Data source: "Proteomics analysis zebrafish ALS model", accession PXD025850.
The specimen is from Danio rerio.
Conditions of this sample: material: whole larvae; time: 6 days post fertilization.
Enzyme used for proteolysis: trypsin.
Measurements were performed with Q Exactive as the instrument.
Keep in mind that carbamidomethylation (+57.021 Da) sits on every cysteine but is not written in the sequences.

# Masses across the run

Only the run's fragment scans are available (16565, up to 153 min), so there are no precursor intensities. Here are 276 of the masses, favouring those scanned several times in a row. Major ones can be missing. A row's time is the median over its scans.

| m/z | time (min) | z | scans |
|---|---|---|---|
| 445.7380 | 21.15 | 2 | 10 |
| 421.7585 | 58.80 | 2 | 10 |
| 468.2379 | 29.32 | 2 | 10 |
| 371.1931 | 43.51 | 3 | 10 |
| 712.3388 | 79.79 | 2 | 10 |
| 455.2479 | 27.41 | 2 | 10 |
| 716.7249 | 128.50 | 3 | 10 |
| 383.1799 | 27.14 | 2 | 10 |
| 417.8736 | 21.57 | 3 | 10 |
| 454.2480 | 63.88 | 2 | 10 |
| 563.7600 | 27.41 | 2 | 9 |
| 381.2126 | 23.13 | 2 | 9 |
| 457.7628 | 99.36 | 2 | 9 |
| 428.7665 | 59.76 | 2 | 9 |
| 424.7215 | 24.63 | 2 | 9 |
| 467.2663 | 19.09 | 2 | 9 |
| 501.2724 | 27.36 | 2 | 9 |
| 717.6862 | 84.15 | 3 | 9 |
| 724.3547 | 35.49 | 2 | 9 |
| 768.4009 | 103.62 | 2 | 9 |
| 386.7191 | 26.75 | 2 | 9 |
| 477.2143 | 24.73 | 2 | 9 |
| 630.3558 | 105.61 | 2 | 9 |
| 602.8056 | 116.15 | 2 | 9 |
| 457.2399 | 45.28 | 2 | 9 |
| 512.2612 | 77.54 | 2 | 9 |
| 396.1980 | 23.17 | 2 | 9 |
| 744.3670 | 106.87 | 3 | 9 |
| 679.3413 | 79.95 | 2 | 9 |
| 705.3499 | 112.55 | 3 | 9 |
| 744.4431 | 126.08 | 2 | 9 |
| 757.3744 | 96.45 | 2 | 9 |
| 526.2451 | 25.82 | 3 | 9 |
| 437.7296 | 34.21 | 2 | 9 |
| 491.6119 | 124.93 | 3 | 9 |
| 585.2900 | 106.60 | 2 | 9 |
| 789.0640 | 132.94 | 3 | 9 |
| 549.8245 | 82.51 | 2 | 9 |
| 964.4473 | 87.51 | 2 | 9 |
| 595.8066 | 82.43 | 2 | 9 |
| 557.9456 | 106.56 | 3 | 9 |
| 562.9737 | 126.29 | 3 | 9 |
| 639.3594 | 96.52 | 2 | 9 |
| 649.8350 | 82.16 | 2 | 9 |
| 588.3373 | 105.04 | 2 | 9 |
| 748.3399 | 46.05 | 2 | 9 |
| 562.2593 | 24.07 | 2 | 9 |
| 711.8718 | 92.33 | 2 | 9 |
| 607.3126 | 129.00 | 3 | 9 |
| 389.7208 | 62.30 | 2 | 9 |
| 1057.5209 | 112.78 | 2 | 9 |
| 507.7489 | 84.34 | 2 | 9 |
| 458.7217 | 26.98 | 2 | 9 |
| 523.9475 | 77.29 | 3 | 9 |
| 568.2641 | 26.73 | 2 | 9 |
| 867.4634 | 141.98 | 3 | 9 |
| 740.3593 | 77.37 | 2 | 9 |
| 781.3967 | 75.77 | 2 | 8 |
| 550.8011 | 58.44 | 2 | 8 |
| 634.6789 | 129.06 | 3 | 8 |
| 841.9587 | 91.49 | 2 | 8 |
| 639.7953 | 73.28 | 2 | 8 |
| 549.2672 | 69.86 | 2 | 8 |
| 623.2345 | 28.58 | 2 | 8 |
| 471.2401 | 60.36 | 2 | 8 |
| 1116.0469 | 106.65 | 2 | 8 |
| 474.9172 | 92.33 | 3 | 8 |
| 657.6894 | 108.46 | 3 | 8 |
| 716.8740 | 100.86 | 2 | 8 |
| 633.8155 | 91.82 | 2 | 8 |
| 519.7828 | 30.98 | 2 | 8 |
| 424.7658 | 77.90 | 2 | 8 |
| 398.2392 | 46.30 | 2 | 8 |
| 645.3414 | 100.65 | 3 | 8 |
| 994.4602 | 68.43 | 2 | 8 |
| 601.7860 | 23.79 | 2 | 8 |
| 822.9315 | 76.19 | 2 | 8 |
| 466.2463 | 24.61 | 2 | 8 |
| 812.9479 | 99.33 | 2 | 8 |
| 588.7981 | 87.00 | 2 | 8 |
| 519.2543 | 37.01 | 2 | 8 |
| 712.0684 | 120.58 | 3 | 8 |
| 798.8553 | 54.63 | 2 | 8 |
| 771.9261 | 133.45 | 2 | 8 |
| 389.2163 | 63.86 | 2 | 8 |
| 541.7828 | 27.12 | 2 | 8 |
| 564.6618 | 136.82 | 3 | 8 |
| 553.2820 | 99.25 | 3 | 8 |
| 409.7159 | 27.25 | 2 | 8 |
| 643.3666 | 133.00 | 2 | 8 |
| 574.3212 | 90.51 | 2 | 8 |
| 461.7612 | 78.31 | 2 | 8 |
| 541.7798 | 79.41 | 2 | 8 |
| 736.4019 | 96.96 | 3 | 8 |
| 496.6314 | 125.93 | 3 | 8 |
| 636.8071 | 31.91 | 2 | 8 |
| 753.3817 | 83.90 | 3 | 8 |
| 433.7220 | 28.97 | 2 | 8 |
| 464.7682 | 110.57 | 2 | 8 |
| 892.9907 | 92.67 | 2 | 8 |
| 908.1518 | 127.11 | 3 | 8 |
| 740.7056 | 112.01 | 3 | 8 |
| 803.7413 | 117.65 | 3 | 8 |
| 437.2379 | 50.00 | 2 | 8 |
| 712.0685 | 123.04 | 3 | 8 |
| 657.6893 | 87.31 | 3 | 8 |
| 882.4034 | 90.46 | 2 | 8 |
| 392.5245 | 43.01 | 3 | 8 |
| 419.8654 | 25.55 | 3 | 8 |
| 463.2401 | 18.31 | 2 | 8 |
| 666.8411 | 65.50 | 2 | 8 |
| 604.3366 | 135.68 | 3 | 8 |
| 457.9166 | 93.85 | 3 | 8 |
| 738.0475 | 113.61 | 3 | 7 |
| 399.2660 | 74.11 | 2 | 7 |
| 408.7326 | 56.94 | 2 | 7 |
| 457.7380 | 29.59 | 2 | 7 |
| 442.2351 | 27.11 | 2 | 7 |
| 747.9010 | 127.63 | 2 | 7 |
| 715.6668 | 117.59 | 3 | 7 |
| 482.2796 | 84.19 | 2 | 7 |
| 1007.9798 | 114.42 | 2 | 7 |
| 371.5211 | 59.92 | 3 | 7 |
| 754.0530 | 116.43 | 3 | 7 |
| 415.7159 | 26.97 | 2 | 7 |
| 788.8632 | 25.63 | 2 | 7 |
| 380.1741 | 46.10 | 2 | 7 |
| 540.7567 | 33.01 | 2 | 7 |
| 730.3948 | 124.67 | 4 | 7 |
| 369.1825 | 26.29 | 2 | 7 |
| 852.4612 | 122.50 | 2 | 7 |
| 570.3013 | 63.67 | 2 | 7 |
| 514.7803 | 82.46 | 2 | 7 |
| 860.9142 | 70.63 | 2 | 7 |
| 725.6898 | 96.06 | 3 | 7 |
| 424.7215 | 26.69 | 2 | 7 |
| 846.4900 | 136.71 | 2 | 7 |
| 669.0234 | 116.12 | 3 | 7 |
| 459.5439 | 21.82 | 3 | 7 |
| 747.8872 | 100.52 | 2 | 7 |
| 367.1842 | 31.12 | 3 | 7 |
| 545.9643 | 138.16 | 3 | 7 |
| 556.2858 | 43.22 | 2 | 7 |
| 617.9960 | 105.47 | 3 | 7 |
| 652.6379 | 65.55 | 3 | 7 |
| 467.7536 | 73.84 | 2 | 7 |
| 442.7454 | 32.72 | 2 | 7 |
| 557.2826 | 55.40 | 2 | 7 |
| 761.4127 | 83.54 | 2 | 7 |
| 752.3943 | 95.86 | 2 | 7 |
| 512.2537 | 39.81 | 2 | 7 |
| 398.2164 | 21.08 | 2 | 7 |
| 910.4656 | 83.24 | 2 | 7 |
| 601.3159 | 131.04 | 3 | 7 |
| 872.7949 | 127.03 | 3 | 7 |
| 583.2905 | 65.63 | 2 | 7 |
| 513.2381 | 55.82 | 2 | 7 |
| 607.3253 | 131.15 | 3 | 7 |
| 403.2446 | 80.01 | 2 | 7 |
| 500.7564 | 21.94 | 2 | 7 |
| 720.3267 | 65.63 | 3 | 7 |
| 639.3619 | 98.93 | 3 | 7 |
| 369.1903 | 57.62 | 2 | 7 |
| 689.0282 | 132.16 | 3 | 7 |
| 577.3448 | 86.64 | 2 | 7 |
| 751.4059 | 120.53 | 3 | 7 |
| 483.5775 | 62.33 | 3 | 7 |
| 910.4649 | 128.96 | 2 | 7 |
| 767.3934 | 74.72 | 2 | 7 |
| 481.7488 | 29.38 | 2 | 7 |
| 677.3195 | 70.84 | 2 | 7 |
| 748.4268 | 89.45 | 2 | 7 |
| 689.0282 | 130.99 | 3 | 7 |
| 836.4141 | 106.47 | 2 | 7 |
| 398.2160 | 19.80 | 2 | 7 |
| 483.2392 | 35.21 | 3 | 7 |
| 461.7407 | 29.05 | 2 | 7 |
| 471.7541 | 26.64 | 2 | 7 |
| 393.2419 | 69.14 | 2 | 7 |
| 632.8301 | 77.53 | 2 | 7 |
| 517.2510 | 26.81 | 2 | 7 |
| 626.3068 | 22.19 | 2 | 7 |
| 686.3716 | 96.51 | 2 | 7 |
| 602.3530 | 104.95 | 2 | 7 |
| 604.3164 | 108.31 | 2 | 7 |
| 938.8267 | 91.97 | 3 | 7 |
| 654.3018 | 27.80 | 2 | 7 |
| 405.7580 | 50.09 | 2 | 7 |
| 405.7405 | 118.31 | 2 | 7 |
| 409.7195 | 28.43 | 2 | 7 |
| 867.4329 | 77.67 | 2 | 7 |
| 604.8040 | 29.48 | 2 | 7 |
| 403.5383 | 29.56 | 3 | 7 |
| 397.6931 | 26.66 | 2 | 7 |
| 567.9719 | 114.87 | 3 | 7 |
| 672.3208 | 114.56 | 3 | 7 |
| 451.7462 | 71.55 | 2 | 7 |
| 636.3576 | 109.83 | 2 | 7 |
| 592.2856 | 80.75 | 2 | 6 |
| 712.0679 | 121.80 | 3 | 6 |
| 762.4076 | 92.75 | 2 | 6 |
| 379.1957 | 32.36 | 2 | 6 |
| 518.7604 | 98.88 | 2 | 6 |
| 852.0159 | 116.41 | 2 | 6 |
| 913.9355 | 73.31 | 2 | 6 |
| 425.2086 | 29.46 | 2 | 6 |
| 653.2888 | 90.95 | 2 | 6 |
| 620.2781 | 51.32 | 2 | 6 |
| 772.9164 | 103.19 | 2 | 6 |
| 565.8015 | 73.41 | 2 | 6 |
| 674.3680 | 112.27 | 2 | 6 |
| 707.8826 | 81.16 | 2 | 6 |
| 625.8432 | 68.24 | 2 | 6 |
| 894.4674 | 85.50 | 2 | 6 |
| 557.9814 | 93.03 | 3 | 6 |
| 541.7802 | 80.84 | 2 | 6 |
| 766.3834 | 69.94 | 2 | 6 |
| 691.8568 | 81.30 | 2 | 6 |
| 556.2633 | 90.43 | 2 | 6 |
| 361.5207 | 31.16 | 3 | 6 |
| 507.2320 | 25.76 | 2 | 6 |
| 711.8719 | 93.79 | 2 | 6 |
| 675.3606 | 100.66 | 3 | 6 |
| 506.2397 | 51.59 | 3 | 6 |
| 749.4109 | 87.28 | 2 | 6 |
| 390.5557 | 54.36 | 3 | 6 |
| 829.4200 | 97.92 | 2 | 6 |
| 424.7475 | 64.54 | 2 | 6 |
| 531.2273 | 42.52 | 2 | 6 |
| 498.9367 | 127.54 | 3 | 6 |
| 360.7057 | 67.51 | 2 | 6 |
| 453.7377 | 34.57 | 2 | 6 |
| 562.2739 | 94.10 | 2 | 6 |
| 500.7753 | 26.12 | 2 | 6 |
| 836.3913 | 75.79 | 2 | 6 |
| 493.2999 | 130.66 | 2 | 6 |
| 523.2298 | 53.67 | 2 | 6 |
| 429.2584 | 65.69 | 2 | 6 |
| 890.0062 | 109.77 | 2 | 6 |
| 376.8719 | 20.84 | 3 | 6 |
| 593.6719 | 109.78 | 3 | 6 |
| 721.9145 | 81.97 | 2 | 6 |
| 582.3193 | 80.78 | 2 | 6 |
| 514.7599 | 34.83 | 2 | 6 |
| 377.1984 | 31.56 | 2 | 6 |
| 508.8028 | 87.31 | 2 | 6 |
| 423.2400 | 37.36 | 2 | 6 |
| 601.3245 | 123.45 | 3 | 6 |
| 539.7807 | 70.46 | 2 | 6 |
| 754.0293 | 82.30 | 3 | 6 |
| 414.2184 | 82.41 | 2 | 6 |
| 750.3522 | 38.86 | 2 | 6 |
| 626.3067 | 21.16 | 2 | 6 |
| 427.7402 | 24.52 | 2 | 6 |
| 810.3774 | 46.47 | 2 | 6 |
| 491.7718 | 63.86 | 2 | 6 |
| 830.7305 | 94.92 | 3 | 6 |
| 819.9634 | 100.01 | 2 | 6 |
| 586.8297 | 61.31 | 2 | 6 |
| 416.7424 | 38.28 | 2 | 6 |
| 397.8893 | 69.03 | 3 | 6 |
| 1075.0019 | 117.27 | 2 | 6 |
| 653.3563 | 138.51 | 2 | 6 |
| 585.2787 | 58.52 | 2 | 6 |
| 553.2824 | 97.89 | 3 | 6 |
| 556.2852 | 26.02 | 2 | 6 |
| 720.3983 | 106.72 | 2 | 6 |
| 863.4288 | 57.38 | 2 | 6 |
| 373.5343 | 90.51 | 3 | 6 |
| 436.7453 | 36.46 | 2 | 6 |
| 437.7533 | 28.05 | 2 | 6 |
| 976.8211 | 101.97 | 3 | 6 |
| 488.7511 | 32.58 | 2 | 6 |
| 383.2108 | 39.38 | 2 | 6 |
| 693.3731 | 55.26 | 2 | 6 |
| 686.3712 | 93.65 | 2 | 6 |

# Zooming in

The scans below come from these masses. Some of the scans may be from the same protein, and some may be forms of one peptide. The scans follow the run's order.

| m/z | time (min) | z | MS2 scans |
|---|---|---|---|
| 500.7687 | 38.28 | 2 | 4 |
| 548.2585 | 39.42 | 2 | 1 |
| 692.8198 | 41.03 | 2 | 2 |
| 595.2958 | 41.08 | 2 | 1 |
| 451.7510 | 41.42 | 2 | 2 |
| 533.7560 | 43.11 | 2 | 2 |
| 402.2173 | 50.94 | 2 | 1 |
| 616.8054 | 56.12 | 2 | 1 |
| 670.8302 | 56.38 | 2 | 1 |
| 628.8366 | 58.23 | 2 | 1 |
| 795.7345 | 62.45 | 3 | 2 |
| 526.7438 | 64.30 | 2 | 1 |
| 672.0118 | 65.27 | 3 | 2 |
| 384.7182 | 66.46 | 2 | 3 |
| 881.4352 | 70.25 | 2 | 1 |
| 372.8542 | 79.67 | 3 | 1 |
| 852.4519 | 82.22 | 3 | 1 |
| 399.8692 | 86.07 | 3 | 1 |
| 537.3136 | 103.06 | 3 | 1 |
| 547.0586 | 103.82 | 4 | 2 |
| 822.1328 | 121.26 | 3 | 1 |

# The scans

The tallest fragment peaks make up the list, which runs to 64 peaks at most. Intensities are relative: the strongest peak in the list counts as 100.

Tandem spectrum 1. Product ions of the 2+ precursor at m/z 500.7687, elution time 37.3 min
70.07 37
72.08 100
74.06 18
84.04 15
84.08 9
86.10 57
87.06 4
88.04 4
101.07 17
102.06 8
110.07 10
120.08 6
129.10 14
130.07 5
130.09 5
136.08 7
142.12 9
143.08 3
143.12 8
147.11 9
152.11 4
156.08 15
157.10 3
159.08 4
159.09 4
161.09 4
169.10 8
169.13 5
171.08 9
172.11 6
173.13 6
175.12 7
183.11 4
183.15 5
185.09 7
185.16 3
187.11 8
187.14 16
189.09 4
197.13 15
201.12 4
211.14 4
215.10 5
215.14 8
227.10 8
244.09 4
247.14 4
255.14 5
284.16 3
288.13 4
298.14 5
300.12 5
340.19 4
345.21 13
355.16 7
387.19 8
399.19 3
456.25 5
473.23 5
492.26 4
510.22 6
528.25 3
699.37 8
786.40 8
Hits:
1. LTSPEQPTK: 0.99
From: Band 4.1-like protein 2 isoform X1 (wu:fi46h04, A0AC58I782)
Peaks accounted for: 70.07 (immonium P); 74.06 (immonium T); 84.04 (immonium E-H2O); 84.08 (immonium K-NH3); 86.10 (immonium L/I); 101.07 (immonium Q); 102.06 (immonium E); 129.10 (y1-H2O+); 130.09 (y1-NH3+); 147.11 (y1+); 187.14 (a2+); 197.13 (b2-H2O+); 215.14 (b2+); 284.16 (b3-H2O+); 345.21 (y3+); 355.16 (int. PEQ); 456.25 (y4-NH3+); 492.26 (p-NH3++); 699.37 (y6+); 786.40 (y7+)

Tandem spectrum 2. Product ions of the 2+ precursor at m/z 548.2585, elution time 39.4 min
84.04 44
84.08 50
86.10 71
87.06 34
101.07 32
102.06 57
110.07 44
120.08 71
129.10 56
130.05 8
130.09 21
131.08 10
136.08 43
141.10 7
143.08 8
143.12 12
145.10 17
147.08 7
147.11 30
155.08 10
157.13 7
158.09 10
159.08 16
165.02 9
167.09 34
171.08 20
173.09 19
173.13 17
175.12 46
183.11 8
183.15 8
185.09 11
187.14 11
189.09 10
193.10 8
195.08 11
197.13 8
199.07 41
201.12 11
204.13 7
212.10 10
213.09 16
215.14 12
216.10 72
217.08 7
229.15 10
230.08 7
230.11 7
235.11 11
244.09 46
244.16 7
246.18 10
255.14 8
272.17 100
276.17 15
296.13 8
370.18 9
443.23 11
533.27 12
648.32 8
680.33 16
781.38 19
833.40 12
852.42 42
Hits:
1. FDGGAEATATR: 0.50
From: Mannosyl-oligosaccharide 1,2-alpha-mannosidase IA isoform X1 (LOC101882461, A0AC58HI94), if the peptide is right
Peaks accounted for: 84.04 (immonium E-H2O); 102.06 (immonium E); 120.08 (immonium F); 158.09 (y1-NH3+); 175.12 (y1+); 235.11 (a2+); 276.17 (y2+); 648.32 (y6+); 833.40 (y9+)

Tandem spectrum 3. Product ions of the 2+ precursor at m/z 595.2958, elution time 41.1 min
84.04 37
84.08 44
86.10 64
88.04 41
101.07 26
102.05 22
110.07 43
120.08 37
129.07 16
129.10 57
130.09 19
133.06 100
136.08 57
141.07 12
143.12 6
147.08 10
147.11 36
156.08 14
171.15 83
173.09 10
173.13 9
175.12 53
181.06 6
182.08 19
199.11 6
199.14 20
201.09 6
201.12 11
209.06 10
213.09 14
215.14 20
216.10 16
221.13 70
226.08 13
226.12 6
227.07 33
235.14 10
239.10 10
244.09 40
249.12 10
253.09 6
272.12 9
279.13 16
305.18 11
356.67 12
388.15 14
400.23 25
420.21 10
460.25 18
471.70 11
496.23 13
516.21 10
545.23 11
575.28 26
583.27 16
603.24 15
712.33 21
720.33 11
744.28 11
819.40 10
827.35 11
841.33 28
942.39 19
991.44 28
Hits:
1. VVGDVHYDSAK: 0.99
From: C-1-tetrahydrofolate synthase, cytoplasmic (mthfd1b, Q7ZVV5)
Peaks accounted for: 84.08 (immonium K-NH3); 88.04 (immonium D); 110.07 (immonium H); 129.10 (y1-H2O+); 130.09 (y1-NH3+); 136.08 (immonium Y); 147.11 (y1+); 171.15 (a2+); 199.14 (b2+); 201.12 (y2-NH3+); 272.12 (int. VGD); 305.18 (y3+); 420.21 (y4+); 496.23 (y9++); 583.27 (y5+); 720.33 (y6+); 819.40 (y7+); 991.44 (y9+)

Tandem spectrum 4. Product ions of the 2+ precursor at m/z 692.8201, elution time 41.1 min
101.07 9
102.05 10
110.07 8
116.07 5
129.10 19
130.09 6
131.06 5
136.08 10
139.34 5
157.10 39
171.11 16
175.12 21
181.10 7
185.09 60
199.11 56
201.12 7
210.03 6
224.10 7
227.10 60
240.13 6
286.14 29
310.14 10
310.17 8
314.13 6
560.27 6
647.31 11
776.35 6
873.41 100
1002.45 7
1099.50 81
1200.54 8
Hits:
1. SPTPEPESAAQDR: 0.99
From: Band 4.1-like protein 2 isoform X1 (wu:fi46h04, A0AC58I782)
Peaks accounted for: 101.07 (immonium Q); 102.05 (immonium E); 157.10 (a2+); 171.11 (int. PT-CO); 175.12 (y1+); 181.10 (int. PT-H2O); 185.09 (b2+); 199.11 (int. PT); 227.10 (int. PE); 286.14 (b3+); 314.13 (int. PES); 560.27 (y5+); 647.31 (y6+); 776.35 (y7+); 873.41 (y8+); 1002.45 (y9+); 1099.50 (y10+); 1200.54 (y11+)

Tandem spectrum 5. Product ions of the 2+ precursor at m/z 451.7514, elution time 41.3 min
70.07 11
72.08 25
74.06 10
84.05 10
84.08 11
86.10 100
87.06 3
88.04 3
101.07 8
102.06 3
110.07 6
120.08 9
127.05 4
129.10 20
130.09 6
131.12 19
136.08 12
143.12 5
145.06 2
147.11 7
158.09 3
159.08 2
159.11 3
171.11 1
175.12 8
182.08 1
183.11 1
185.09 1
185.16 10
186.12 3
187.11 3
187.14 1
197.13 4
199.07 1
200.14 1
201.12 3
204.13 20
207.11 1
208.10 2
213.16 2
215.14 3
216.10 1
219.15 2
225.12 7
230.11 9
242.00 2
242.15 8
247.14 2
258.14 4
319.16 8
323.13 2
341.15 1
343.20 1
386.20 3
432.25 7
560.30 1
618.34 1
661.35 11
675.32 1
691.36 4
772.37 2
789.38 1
Hits:
1. LQTQLDGK: 0.99
From: C-1-tetrahydrofolate synthase, cytoplasmic (mthfd1b, Q7ZVV5)
Peaks accounted for: 74.06 (immonium T); 84.05 (immonium Q-NH3); 84.08 (immonium K-NH3); 86.10 (immonium L/I); 88.04 (immonium D); 101.07 (immonium Q); 129.10 (y1-H2O+); 130.09 (y1-NH3+); 147.11 (y1+); 186.12 (y2-H2O+); 187.11 (y2-NH3+); 204.13 (y2+); 225.12 (b2-NH3+); 230.11 (int. QT); 242.15 (b2+); 319.16 (y3+); 343.20 (b3+); 386.20 (y7-H2O++); 432.25 (y4+); 560.30 (y5+); 661.35 (y6+)

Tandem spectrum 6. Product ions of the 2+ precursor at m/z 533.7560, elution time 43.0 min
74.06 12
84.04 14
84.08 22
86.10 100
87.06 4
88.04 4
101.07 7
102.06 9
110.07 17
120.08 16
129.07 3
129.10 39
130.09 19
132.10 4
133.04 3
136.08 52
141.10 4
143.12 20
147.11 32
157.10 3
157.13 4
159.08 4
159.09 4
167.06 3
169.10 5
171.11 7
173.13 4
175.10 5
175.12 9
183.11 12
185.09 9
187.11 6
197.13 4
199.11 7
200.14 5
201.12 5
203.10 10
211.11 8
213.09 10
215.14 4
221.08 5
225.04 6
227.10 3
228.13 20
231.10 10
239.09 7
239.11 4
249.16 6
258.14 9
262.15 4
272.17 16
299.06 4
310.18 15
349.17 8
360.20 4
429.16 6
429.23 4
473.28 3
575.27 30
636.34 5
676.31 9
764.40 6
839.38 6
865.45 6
Hits:
1. LNYTPESDK: 0.99
From: Si:dkeyp-77h1.4 (si:dkeyp-77h1.4, A0ACD6B6G4)
Peaks accounted for: 74.06 (immonium T); 84.04 (immonium E-H2O); 84.08 (immonium K-NH3); 86.10 (immonium L/I); 87.06 (immonium N); 88.04 (immonium D); 102.06 (immonium E); 129.10 (y1-H2O+); 130.09 (y1-NH3+); 136.08 (immonium Y); 147.11 (y1+); 171.11 (int. TP-CO); 199.11 (int. TP); 200.14 (a2+); 211.11 (b2-NH3+); 227.10 (int. PE); 228.13 (b2+); 231.10 (y4-NH3++); 349.17 (y3+); 429.16 (int. PESD); 575.27 (y5+); 676.31 (y6+); 839.38 (y7+)
Likely also present: TTTGAYIANR/2 at m/z 534.28, with 175.12 (y1+); 203.10 (b2+); 360.20 (y3+); 473.28 (y4+); 636.34 (y5+); 764.40 (y7+); 865.45 (y8+)

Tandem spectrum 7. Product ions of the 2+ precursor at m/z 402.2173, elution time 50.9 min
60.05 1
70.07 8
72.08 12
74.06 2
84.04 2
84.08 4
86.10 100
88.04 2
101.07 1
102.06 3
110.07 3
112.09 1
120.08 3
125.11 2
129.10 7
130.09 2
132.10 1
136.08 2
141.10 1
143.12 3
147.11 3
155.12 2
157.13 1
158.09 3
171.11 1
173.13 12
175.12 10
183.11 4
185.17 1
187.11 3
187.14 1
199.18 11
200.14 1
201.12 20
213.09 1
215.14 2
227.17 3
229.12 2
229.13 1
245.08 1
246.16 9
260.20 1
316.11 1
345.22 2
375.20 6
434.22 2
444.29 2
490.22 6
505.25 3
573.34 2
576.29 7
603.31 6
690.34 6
Hits:
1. LSLDEAR: 0.95
From: Versican core protein (vcanb, Q75ZI3)
Peaks accounted for: 60.05 (immonium S); 84.04 (immonium E-H2O); 86.10 (immonium L/I); 88.04 (immonium D); 102.06 (immonium E); 112.09 (immonium R-NH3); 158.09 (y1-NH3+); 173.13 (a2+); 175.12 (y1+); 183.11 (b2-H2O+); 201.12 (b2+); 229.12 (int. LD); 229.13 (y2-NH3+); 245.08 (int. DE); 246.16 (y2+); 316.11 (int. DEA); 375.20 (y3+); 490.22 (y4+); 603.31 (y5+); 690.34 (y6+)

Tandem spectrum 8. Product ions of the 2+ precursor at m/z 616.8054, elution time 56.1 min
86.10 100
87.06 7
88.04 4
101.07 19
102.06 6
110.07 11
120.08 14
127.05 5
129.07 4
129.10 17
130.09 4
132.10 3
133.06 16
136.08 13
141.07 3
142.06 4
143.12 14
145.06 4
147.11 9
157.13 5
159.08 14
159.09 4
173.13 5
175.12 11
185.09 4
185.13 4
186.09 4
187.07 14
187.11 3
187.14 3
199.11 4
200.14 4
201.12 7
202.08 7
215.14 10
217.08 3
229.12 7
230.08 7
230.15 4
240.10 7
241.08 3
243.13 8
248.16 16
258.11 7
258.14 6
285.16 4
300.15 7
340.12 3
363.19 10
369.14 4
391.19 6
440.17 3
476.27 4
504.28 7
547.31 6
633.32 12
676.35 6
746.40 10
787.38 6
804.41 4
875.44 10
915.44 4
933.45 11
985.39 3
Hits:
1. DAIEQEAIDTK: 0.99
From: chitinase (chia.1, Q7ZVF1)
Peaks accounted for: 86.10 (immonium L/I); 88.04 (a1+); 101.07 (immonium Q); 102.06 (immonium E); 129.10 (y1-H2O+); 130.09 (y1-NH3+); 147.11 (y1+); 157.13 (int. AI-CO); 159.08 (a2+); 185.13 (int. AI); 187.07 (b2+); 201.12 (int. ID-CO); 215.14 (int. IE-CO); 217.08 (int. DT); 229.12 (int. ID); 230.15 (y2-H2O+); 240.10 (int. EQ-H2O); 243.13 (int. IE); 248.16 (y2+); 258.11 (int. EQ); 300.15 (b3+); 363.19 (y3+); 476.27 (y4+); 547.31 (y5+); 676.35 (y6+); 787.38 (y7-NH3+); 804.41 (y7+); 915.44 (y8-H2O+); 933.45 (y8+)

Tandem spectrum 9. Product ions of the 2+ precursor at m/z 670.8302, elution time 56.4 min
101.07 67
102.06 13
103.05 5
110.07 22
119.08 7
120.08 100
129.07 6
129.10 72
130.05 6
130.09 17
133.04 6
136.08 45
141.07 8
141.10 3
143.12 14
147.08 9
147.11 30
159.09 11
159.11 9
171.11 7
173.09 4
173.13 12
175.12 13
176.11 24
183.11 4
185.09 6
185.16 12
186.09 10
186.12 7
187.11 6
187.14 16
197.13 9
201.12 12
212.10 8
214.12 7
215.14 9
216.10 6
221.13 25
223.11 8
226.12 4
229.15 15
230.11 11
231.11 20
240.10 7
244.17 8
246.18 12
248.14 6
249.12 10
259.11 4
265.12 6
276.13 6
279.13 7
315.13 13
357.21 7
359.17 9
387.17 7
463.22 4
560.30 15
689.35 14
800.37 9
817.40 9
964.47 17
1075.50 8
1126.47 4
Hits:
1. FTQFQEGQEVK: 0.99
From: Gamma-aminobutyric acid (GABA) B receptor, 2 (gabbr2, Q1LUN9)
Peaks accounted for: 101.07 (immonium Q); 102.06 (immonium E); 120.08 (immonium F); 129.10 (y1-H2O+); 130.09 (y1-NH3+); 147.11 (y1+); 221.13 (a2+); 229.15 (y2-NH3+); 231.11 (b2-H2O+); 246.18 (y2+); 249.12 (b2+); 315.13 (int. QEG); 357.21 (y3-H2O+); 359.17 (b3-H2O+); 560.30 (y5+); 689.35 (y6+); 800.37 (y7-NH3+); 817.40 (y7+); 964.47 (y8+); 1075.50 (y9-NH3+)

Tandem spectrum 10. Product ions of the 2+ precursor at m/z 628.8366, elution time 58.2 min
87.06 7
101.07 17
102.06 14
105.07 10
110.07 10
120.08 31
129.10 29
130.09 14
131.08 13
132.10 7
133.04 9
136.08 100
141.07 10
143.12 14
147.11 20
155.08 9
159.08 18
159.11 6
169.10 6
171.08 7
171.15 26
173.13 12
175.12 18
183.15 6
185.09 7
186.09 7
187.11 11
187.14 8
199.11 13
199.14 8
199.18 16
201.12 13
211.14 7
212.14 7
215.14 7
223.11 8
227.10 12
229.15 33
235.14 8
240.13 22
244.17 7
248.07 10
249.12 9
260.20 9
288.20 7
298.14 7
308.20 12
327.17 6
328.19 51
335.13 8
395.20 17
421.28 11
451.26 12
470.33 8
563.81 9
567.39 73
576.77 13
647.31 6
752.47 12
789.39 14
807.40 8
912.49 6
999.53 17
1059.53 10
Hits:
1. GTVSCGQPPLIK: 0.99
From: Versican core protein (vcanb, Q75ZI3)
Peaks accounted for: 101.07 (immonium Q); 129.10 (y1-H2O+); 130.09 (y1-NH3+); 131.08 (a2+); 133.04 (immonium C(cam)); 141.07 (b2-H2O+); 147.11 (y1+); 159.08 (b2+); 240.13 (b3-H2O+); 260.20 (y2+); 308.20 (int. PPL); 327.17 (b4-H2O+); 421.28 (int. PPLI); 470.33 (y4+); 567.39 (y5+); 752.47 (y7+); 912.49 (y8+); 999.53 (y9+)

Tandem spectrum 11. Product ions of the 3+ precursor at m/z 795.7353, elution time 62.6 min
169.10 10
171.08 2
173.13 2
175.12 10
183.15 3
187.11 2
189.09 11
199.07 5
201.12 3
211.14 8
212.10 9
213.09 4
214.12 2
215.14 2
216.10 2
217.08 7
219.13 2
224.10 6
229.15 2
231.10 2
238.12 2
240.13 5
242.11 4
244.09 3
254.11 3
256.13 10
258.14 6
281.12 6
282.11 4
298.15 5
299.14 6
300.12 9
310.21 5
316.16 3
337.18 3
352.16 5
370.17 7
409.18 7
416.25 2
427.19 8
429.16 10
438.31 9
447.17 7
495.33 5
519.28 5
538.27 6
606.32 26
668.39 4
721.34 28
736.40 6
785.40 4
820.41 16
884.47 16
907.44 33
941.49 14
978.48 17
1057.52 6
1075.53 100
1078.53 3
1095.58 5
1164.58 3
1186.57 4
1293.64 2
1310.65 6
Hits:
1. DTTEKPLVGPGSQPASVDSSSAVR: 0.99
From: Carnitine O-palmitoyltransferase 2, mitochondrial (cpt2, Q5U3U3)
Peaks accounted for: 169.10 (int. PA); 175.12 (y1+); 183.15 (int. PL-CO); 187.11 (int. SV); 189.09 (a2+); 199.07 (b2-H2O+); 211.14 (int. PL); 212.10 (int. GPG); 213.09 (int. TE-H2O); 216.10 (int. SQ); 217.08 (b2+); 224.10 (int. PGS-H2O); 231.10 (int. TE); 238.12 (int. PAS-H2O); 240.13 (int. EK-H2O); 242.11 (int. PGS); 256.13 (int. PAS); 258.14 (int. EK); 299.14 (int. GPGS); 300.12 (b3-H2O+); 310.21 (int. PLV); 370.17 (int. PGSQ); 429.16 (b4-H2O+); 438.31 (int. KPLV); 447.17 (b4+); 519.28 (y5+); 538.27 (y11++); 606.32 (y6+); 721.34 (y7+); 785.40 (b7+); 820.41 (y8+); 884.47 (b8+); 907.44 (y9+); 941.49 (b9+); 978.48 (y10+); 1057.52 (y11-H2O+); 1075.53 (y11+); 1078.53 (b11-NH3+); 1164.58 (b12-H2O+); 1186.57 (y12-NH3+); 1293.64 (b13-NH3+); 1310.65 (b13+)

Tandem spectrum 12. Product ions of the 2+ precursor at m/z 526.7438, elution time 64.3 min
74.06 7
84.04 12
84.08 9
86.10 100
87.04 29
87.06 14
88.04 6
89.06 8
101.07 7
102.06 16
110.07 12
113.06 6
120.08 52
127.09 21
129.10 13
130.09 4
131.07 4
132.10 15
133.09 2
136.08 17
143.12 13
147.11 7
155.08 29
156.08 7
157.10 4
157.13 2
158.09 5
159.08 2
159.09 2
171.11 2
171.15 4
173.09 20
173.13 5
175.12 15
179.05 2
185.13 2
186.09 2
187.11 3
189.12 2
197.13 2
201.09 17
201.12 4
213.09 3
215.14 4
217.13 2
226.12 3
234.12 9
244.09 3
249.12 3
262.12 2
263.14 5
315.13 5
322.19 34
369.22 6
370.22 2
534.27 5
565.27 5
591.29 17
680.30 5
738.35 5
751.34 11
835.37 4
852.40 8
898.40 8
Hits:
1. GPFADENFR: 0.99
From: Peptidyl-prolyl cis-trans isomerase (ppih, Q7ZVQ9)
Peaks accounted for: 84.04 (immonium E-H2O); 87.06 (immonium N); 88.04 (immonium D); 102.06 (immonium E); 120.08 (immonium F); 127.09 (a2+); 155.08 (b2+); 158.09 (y1-NH3+); 175.12 (y1+); 322.19 (y2+); 565.27 (y4+); 680.30 (y5+); 751.34 (y6+); 898.40 (y7+)

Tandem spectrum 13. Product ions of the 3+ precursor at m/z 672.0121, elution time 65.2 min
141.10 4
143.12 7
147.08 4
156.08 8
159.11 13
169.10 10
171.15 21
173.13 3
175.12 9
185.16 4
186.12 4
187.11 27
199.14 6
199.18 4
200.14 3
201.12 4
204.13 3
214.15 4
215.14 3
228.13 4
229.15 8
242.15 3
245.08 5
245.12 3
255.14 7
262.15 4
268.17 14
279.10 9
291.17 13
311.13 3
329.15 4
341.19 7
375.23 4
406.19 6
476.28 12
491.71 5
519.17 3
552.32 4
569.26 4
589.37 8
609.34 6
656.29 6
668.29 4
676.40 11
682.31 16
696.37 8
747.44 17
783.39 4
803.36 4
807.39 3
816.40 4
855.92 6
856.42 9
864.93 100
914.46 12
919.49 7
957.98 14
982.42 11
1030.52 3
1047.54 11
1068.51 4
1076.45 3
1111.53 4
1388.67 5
Hits:
1. VSVPSRPEDQGDASLTISR: 0.99
From: Versican core protein (vcanb, Q75ZI3)
Peaks accounted for: 159.11 (a2+); 169.10 (b2-H2O+); 173.13 (int. SL-CO); 175.12 (y1+); 187.11 (b2+); 201.12 (int. SL); 215.14 (int. LT); 245.08 (int. ED); 245.12 (y2-NH3+); 262.15 (y2+); 268.17 (b3-H2O+); 341.19 (int. PSR); 375.23 (y3+); 476.28 (y4+); 589.37 (y5+); 609.34 (b6-NH3+); 676.40 (y6+); 682.31 (int. PSRPED); 747.44 (y7+); 807.39 (y15-H2O++); 816.40 (y15++); 855.92 (y16-H2O++); 856.42 (y16-NH3++); 864.93 (y16++); 914.46 (y17++); 919.49 (y9+); 957.98 (y18++); 1030.52 (y10-NH3+); 1047.54 (y10+); 1388.67 (y13+)

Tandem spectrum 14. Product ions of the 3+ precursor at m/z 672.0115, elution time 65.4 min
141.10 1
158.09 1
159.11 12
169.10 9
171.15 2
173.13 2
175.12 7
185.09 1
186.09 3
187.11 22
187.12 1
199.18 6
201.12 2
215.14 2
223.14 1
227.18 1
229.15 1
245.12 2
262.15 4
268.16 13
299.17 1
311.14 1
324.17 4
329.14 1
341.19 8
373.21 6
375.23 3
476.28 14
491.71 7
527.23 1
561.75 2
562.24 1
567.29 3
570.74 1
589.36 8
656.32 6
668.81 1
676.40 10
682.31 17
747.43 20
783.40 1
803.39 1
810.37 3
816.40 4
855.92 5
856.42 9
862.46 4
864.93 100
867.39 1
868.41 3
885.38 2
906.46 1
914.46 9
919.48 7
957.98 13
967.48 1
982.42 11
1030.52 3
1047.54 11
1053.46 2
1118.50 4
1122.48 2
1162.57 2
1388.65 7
Same precursor as scan 13 and at about the same time. Recurring here: that scan's y7+, y9+, y10+, y13+, y15++, y16++, y17++ and y18++.
Hits:
1. VSVPSRPEDQGDASLTISR: 0.99
From: Versican core protein (vcanb, Q75ZI3)
Peaks accounted for: 158.09 (y1-NH3+); 159.11 (a2+); 169.10 (b2-H2O+); 173.13 (int. SL-CO); 175.12 (y1+); 185.09 (int. PS); 186.09 (int. QG); 187.11 (b2+); 201.12 (int. SL); 215.14 (int. LT); 245.12 (y2-NH3+); 262.15 (y2+); 268.16 (b3-H2O+); 341.19 (int. PSR); 373.21 (int. ASLT); 375.23 (y3+); 476.28 (y4+); 567.29 (int. PSRPE); 589.36 (y5+); 676.40 (y6+); 682.31 (int. PSRPED); 747.43 (y7+); 816.40 (y15++); 855.92 (y16-H2O++); 856.42 (y16-H2O++ isotope); 862.46 (y8+); 864.93 (y16++); 914.46 (y17++); 919.48 (y9+); 957.98 (y18++); 967.48 (b9+); 1030.52 (y10-NH3+); 1047.54 (y10+); 1162.57 (y11+); 1388.65 (y13+)

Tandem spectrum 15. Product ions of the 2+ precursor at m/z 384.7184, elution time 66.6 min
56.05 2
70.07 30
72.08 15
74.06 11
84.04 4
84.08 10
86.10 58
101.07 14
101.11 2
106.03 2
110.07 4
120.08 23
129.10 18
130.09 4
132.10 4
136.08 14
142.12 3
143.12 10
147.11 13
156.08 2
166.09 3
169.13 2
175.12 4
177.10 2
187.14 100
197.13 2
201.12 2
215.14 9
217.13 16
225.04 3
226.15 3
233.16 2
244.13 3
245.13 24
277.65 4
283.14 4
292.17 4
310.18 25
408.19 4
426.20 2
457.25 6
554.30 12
Hits: not identified

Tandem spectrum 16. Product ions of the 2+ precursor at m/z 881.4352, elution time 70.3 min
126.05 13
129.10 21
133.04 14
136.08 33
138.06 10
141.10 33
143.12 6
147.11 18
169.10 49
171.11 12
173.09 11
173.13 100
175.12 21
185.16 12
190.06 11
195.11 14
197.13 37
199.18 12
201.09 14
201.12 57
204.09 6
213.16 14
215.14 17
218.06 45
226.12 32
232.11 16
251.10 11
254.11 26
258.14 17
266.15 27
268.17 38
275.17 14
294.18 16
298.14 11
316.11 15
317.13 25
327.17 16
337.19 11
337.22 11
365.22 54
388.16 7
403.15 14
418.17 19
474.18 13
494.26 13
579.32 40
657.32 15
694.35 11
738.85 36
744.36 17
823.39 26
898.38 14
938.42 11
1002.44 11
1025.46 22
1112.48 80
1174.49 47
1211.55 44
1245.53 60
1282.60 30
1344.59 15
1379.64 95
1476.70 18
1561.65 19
Hits:
1. LTAPPAVSSDEDIQYR: 0.99
From: Trifunctional enzyme subunit alpha, mitochondrial (hadhaa, A7YT47)
Peaks accounted for: 136.08 (immonium Y); 175.12 (y1+); 197.13 (b2-H2O+); 215.14 (b2+); 258.14 (int. AVS); 266.15 (int. APP); 268.17 (b3-H2O+); 337.19 (int. APPA); 365.22 (b4-H2O+); 579.32 (y4+); 694.35 (y5+); 738.85 (y13++); 823.39 (y6+); 938.42 (y7+); 1025.46 (y8+); 1112.48 (y9+); 1211.55 (y10+); 1282.60 (y11+); 1379.64 (y12+); 1476.70 (y13+)

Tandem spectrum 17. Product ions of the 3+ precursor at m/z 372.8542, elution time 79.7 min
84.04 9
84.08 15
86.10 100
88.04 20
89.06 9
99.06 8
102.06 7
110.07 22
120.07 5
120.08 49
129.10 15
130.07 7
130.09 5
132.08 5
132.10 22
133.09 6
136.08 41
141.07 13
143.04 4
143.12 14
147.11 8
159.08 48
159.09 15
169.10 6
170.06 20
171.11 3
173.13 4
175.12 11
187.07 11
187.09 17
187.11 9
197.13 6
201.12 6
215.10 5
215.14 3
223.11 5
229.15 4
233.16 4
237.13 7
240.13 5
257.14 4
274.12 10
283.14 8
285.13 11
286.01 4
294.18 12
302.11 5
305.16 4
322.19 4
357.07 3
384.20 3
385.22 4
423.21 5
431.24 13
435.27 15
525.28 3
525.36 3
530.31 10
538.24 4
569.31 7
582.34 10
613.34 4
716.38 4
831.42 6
Hits:
1. DAVDWVHFK: 0.99
From: Cytosolic purine 5'-nucleotidase (nt5c2a, A0A8M2B3I7)
Peaks accounted for: 84.08 (immonium K-NH3); 88.04 (a1+); 110.07 (immonium H); 120.08 (immonium F); 129.10 (y1-H2O+); 130.09 (y1-NH3+); 147.11 (y1+); 159.08 (a2+); 159.09 (immonium W); 187.07 (b2+); 294.18 (y2+); 384.20 (int. VHF); 423.21 (int. WVH); 431.24 (y3+); 530.31 (y4+); 538.24 (int. DWVH); 716.38 (y5+); 831.42 (y6+)

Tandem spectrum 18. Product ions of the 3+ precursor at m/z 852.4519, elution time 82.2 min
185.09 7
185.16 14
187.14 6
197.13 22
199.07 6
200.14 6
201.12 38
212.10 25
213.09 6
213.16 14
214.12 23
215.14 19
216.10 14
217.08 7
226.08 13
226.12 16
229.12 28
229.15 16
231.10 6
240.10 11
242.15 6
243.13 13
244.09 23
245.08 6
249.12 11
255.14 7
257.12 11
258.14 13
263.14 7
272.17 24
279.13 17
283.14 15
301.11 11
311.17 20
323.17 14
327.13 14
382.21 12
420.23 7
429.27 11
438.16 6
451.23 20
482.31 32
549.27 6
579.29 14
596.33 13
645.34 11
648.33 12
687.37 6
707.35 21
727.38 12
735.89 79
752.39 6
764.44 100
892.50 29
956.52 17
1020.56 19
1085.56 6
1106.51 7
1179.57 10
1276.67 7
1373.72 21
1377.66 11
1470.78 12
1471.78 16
Hits:
1. LVTFENPNVAPPQQQQPANPLPR: 0.90
From: Protein transport protein Sec31A (sec31b, A0AB32U4U0)
Peaks accounted for: 185.16 (a2+); 213.16 (b2+); 255.14 (y2-NH3+); 272.17 (y2+); 283.14 (int. PAN); 311.17 (int. PNV); 323.17 (int. PPQ); 382.21 (int. PNVA); 451.23 (int. PPQQ); 482.31 (y4+); 579.29 (int. PPQQQ); 687.37 (y12++); 707.35 (int. PPQQQQ); 727.38 (y13-NH3++); 735.89 (y13++); 764.44 (y7+); 892.50 (y8+); 1020.56 (y9+); 1085.56 (b10+); 1276.67 (y11+); 1373.72 (y12+); 1470.78 (y13+); 1471.78 (y13+ isotope)

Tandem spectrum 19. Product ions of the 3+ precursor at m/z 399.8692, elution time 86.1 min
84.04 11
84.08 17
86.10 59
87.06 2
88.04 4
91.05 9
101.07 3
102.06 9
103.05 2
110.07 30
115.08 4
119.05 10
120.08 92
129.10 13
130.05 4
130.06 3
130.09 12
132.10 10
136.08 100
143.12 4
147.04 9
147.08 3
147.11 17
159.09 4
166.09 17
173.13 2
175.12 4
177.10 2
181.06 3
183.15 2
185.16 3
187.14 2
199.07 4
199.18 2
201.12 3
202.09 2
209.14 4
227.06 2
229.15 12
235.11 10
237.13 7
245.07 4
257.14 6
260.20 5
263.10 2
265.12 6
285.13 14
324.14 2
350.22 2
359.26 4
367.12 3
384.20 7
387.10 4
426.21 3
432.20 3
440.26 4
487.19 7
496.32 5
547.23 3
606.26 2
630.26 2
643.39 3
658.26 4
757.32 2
Hits:
1. YEDFFHVIK: 0.99
From: Ferroptosis suppressor protein 1 (aifm2, E7FFC4)
Peaks accounted for: 84.04 (immonium E-H2O); 84.08 (immonium K-NH3); 86.10 (immonium L/I); 88.04 (immonium D); 102.06 (immonium E); 110.07 (immonium H); 120.08 (immonium F); 129.10 (y1-H2O+); 130.09 (y1-NH3+); 136.08 (immonium Y); 147.11 (y1+); 209.14 (int. HV-CO); 227.06 (int. ED-H2O); 235.11 (int. DF-CO); 237.13 (int. HV); 245.07 (int. ED); 257.14 (int. FH-CO); 260.20 (y2+); 263.10 (int. DF); 265.12 (a2+); 285.13 (int. FH); 350.22 (int. HVI); 359.26 (y3+); 384.20 (int. FHV); 496.32 (y4+); 547.23 (int. DFFH); 643.39 (y5+)

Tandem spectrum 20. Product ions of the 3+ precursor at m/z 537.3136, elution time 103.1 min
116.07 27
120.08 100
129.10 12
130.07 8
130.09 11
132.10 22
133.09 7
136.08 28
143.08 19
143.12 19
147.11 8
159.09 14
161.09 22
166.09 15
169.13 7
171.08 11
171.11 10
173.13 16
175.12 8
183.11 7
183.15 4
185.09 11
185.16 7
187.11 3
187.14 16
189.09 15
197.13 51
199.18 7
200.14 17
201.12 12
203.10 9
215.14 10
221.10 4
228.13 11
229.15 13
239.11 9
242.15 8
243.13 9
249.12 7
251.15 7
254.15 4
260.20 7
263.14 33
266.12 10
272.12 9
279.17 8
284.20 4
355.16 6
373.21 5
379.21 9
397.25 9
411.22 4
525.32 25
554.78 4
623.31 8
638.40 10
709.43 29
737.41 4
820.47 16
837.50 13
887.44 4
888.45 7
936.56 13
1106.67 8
Hits:
1. STTTIGLVQALGAHLK: 0.99
From: C-1-tetrahydrofolate synthase, cytoplasmic (mthfd1b, Q7ZVV5)
Peaks accounted for: 129.10 (y1-H2O+); 130.09 (y1-NH3+); 147.11 (y1+); 161.09 (a2+); 171.08 (b2-H2O+); 189.09 (b2+); 242.15 (int. ALG); 260.20 (y2+); 266.12 (int. GAH); 272.12 (b3-H2O+); 284.20 (int. IGL); 379.21 (int. LGAH); 397.25 (y3+); 525.32 (y5+); 638.40 (y6+); 709.43 (y7+); 820.47 (y8-NH3+); 837.50 (y8+); 936.56 (y9+); 1106.67 (y11+)

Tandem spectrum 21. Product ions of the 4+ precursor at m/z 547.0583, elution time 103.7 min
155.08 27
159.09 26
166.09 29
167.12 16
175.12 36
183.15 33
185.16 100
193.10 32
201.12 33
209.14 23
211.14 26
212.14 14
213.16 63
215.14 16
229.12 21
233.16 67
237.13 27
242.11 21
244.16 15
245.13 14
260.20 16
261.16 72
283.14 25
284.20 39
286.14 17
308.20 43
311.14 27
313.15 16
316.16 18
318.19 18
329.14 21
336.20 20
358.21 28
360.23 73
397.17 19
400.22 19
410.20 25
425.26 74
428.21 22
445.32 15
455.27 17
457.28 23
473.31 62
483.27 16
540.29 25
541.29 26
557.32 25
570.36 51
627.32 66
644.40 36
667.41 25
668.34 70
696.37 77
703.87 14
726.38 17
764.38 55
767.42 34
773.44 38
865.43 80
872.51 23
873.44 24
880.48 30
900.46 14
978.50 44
Hits:
1. FLVLPPLPGSSVITHSDHLR: 0.99
From: Versican core protein (vcanb, Q75ZI3)
Peaks accounted for: 175.12 (y1+); 233.16 (a2+); 242.11 (int. PGS); 261.16 (b2+); 308.20 (int. LPP); 329.14 (int. PGSS); 360.23 (b3+); 425.26 (y3+); 428.21 (int. PGSSV); 445.32 (a4+); 473.31 (b4+); 540.29 (y4+); 541.29 (int. PGSSVI); 570.36 (b5+); 627.32 (y5+); 667.41 (b6+); 764.38 (y6+); 865.43 (y7+); 978.50 (y8+)
Likely also present: HVVFGQVVEGLDVIK/3 at m/z 546.98, with 237.13 (b2+); 260.20 (y2+); 336.20 (b3+); 483.27 (b4+); 644.40 (y6+); 767.42 (b7+); 773.44 (y7+); 872.51 (y8+)

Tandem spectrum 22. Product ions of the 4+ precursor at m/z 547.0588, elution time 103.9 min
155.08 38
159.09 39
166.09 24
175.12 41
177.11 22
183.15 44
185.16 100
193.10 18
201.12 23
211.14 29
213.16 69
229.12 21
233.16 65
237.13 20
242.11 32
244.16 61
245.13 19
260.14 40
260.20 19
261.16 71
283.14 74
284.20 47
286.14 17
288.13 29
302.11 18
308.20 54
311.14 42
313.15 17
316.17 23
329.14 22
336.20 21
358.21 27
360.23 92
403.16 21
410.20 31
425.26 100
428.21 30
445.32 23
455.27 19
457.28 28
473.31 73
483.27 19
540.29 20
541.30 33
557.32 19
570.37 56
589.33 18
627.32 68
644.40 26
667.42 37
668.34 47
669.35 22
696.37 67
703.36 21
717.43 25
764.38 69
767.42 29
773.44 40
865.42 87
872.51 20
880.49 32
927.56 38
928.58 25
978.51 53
The same precursor as scan 21 and at about the same time. Recurring here: scan 21's b6+, y1+, y3+, y4+, y5+, y6+, y7+ and y8+.
Hits:
1. FLVLPPLPGSSVITHSDHLR: 0.99
From: Versican core protein (vcanb, Q75ZI3)
Peaks accounted for: 175.12 (y1+); 233.16 (a2+); 242.11 (int. PGS); 261.16 (b2+); 308.20 (int. LPP); 329.14 (int. PGSS); 360.23 (b3+); 425.26 (y3+); 428.21 (int. PGSSV); 445.32 (a4+); 473.31 (b4+); 540.29 (y4+); 541.30 (int. PGSSVI); 570.37 (b5+); 627.32 (y5+); 667.42 (b6+); 703.36 (y13++); 764.38 (y6+); 865.42 (y7+); 978.51 (y8+)
Likely also present: HVVFGQVVEGLDVIK/3 at m/z 546.98, with 237.13 (b2+); 260.20 (y2+); 336.20 (b3+); 483.27 (b4+); 644.40 (y6+); 767.42 (b7+); 773.44 (y7+); 872.51 (y8+)

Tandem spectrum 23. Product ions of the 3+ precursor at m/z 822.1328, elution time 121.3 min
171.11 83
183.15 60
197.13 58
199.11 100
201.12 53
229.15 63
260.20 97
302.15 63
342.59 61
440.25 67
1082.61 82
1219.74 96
Hits:
1. TPIGAFNGTLSSVPLHELGTLVIK: 0.60
From: Acat2 protein (acat2, Q7ZU18), if the peptide is right
Peaks accounted for: 171.11 (a2+); 197.13 (int. VP); 199.11 (b2+); 201.12 (int. LS); 260.20 (y2+); 440.25 (b5+); 1219.74 (y11+)

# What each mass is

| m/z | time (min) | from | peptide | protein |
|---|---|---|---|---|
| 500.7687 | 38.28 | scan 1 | LTSPEQPTK | wu:fi46h04 |
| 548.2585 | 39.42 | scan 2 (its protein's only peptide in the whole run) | FDGGAEATATR (uncertain) | Mannosyl-oligosaccharide 1,2-alpha-mannosidase IA isoform X1 (A0AC58HI94), if the peptide is right (rests on one peptide) |
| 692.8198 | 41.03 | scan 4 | SPTPEPESAAQDR | wu:fi46h04 |
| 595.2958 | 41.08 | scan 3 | VVGDVHYDSAK | mthfd1b |
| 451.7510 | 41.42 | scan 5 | LQTQLDGK | mthfd1b |
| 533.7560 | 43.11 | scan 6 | LNYTPESDK | si:dkeyp-77h1.4 |
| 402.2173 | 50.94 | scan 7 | LSLDEAR | vcanb |
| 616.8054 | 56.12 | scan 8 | DAIEQEAIDTK | chia.1 |
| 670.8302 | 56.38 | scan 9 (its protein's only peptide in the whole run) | FTQFQEGQEVK | gabbr2 (rests on one peptide) |
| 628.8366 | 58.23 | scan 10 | GTVSCGQPPLIK | vcanb |
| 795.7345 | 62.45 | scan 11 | DTTEKPLVGPGSQPASVDSSSAVR | cpt2 |
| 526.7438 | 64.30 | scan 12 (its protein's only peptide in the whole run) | GPFADENFR | ppih (rests on one peptide) |
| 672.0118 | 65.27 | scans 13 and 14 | VSVPSRPEDQGDASLTISR | vcanb |
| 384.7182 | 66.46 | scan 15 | not assigned | - |
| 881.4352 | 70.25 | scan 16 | LTAPPAVSSDEDIQYR | hadhaa |
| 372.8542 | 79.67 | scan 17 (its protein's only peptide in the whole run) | DAVDWVHFK | nt5c2a (rests on one peptide) |
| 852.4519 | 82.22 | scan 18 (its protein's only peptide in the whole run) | LVTFENPNVAPPQQQQPANPLPR | sec31b (rests on one peptide) |
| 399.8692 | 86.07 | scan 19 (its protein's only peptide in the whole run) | YEDFFHVIK | aifm2 (rests on one peptide) |
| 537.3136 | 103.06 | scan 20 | STTTIGLVQALGAHLK | mthfd1b |
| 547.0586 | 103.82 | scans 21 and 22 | FLVLPPLPGSSVITHSDHLR | vcanb |
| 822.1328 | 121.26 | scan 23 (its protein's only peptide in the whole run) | TPIGAFNGTLSSVPLHELGTLVIK (uncertain) | acat2, if the peptide is right (rests on one peptide) |

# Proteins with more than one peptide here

- Scans 1 and 4: 2 peptides of Band 4.1-like protein 2 isoform X1 (wu:fi46h04, A0AC58I782). These scans cover residues 517-525 and 819-831 of its 1072 residues.
- Scans 3, 5 and 20: 3 peptides of C-1-tetrahydrofolate synthase, cytoplasmic (mthfd1b, Q7ZVV5). These scans cover residues 251-261, 362-369 and 386-401 of its 934 residues.
- Scans 7, 10, 13, 14, 21 and 22: 4 peptides of Versican core protein (vcanb, Q75ZI3). These scans cover residues 51-70, 102-120, 260-266 and 1465-1476 of its 1570 residues.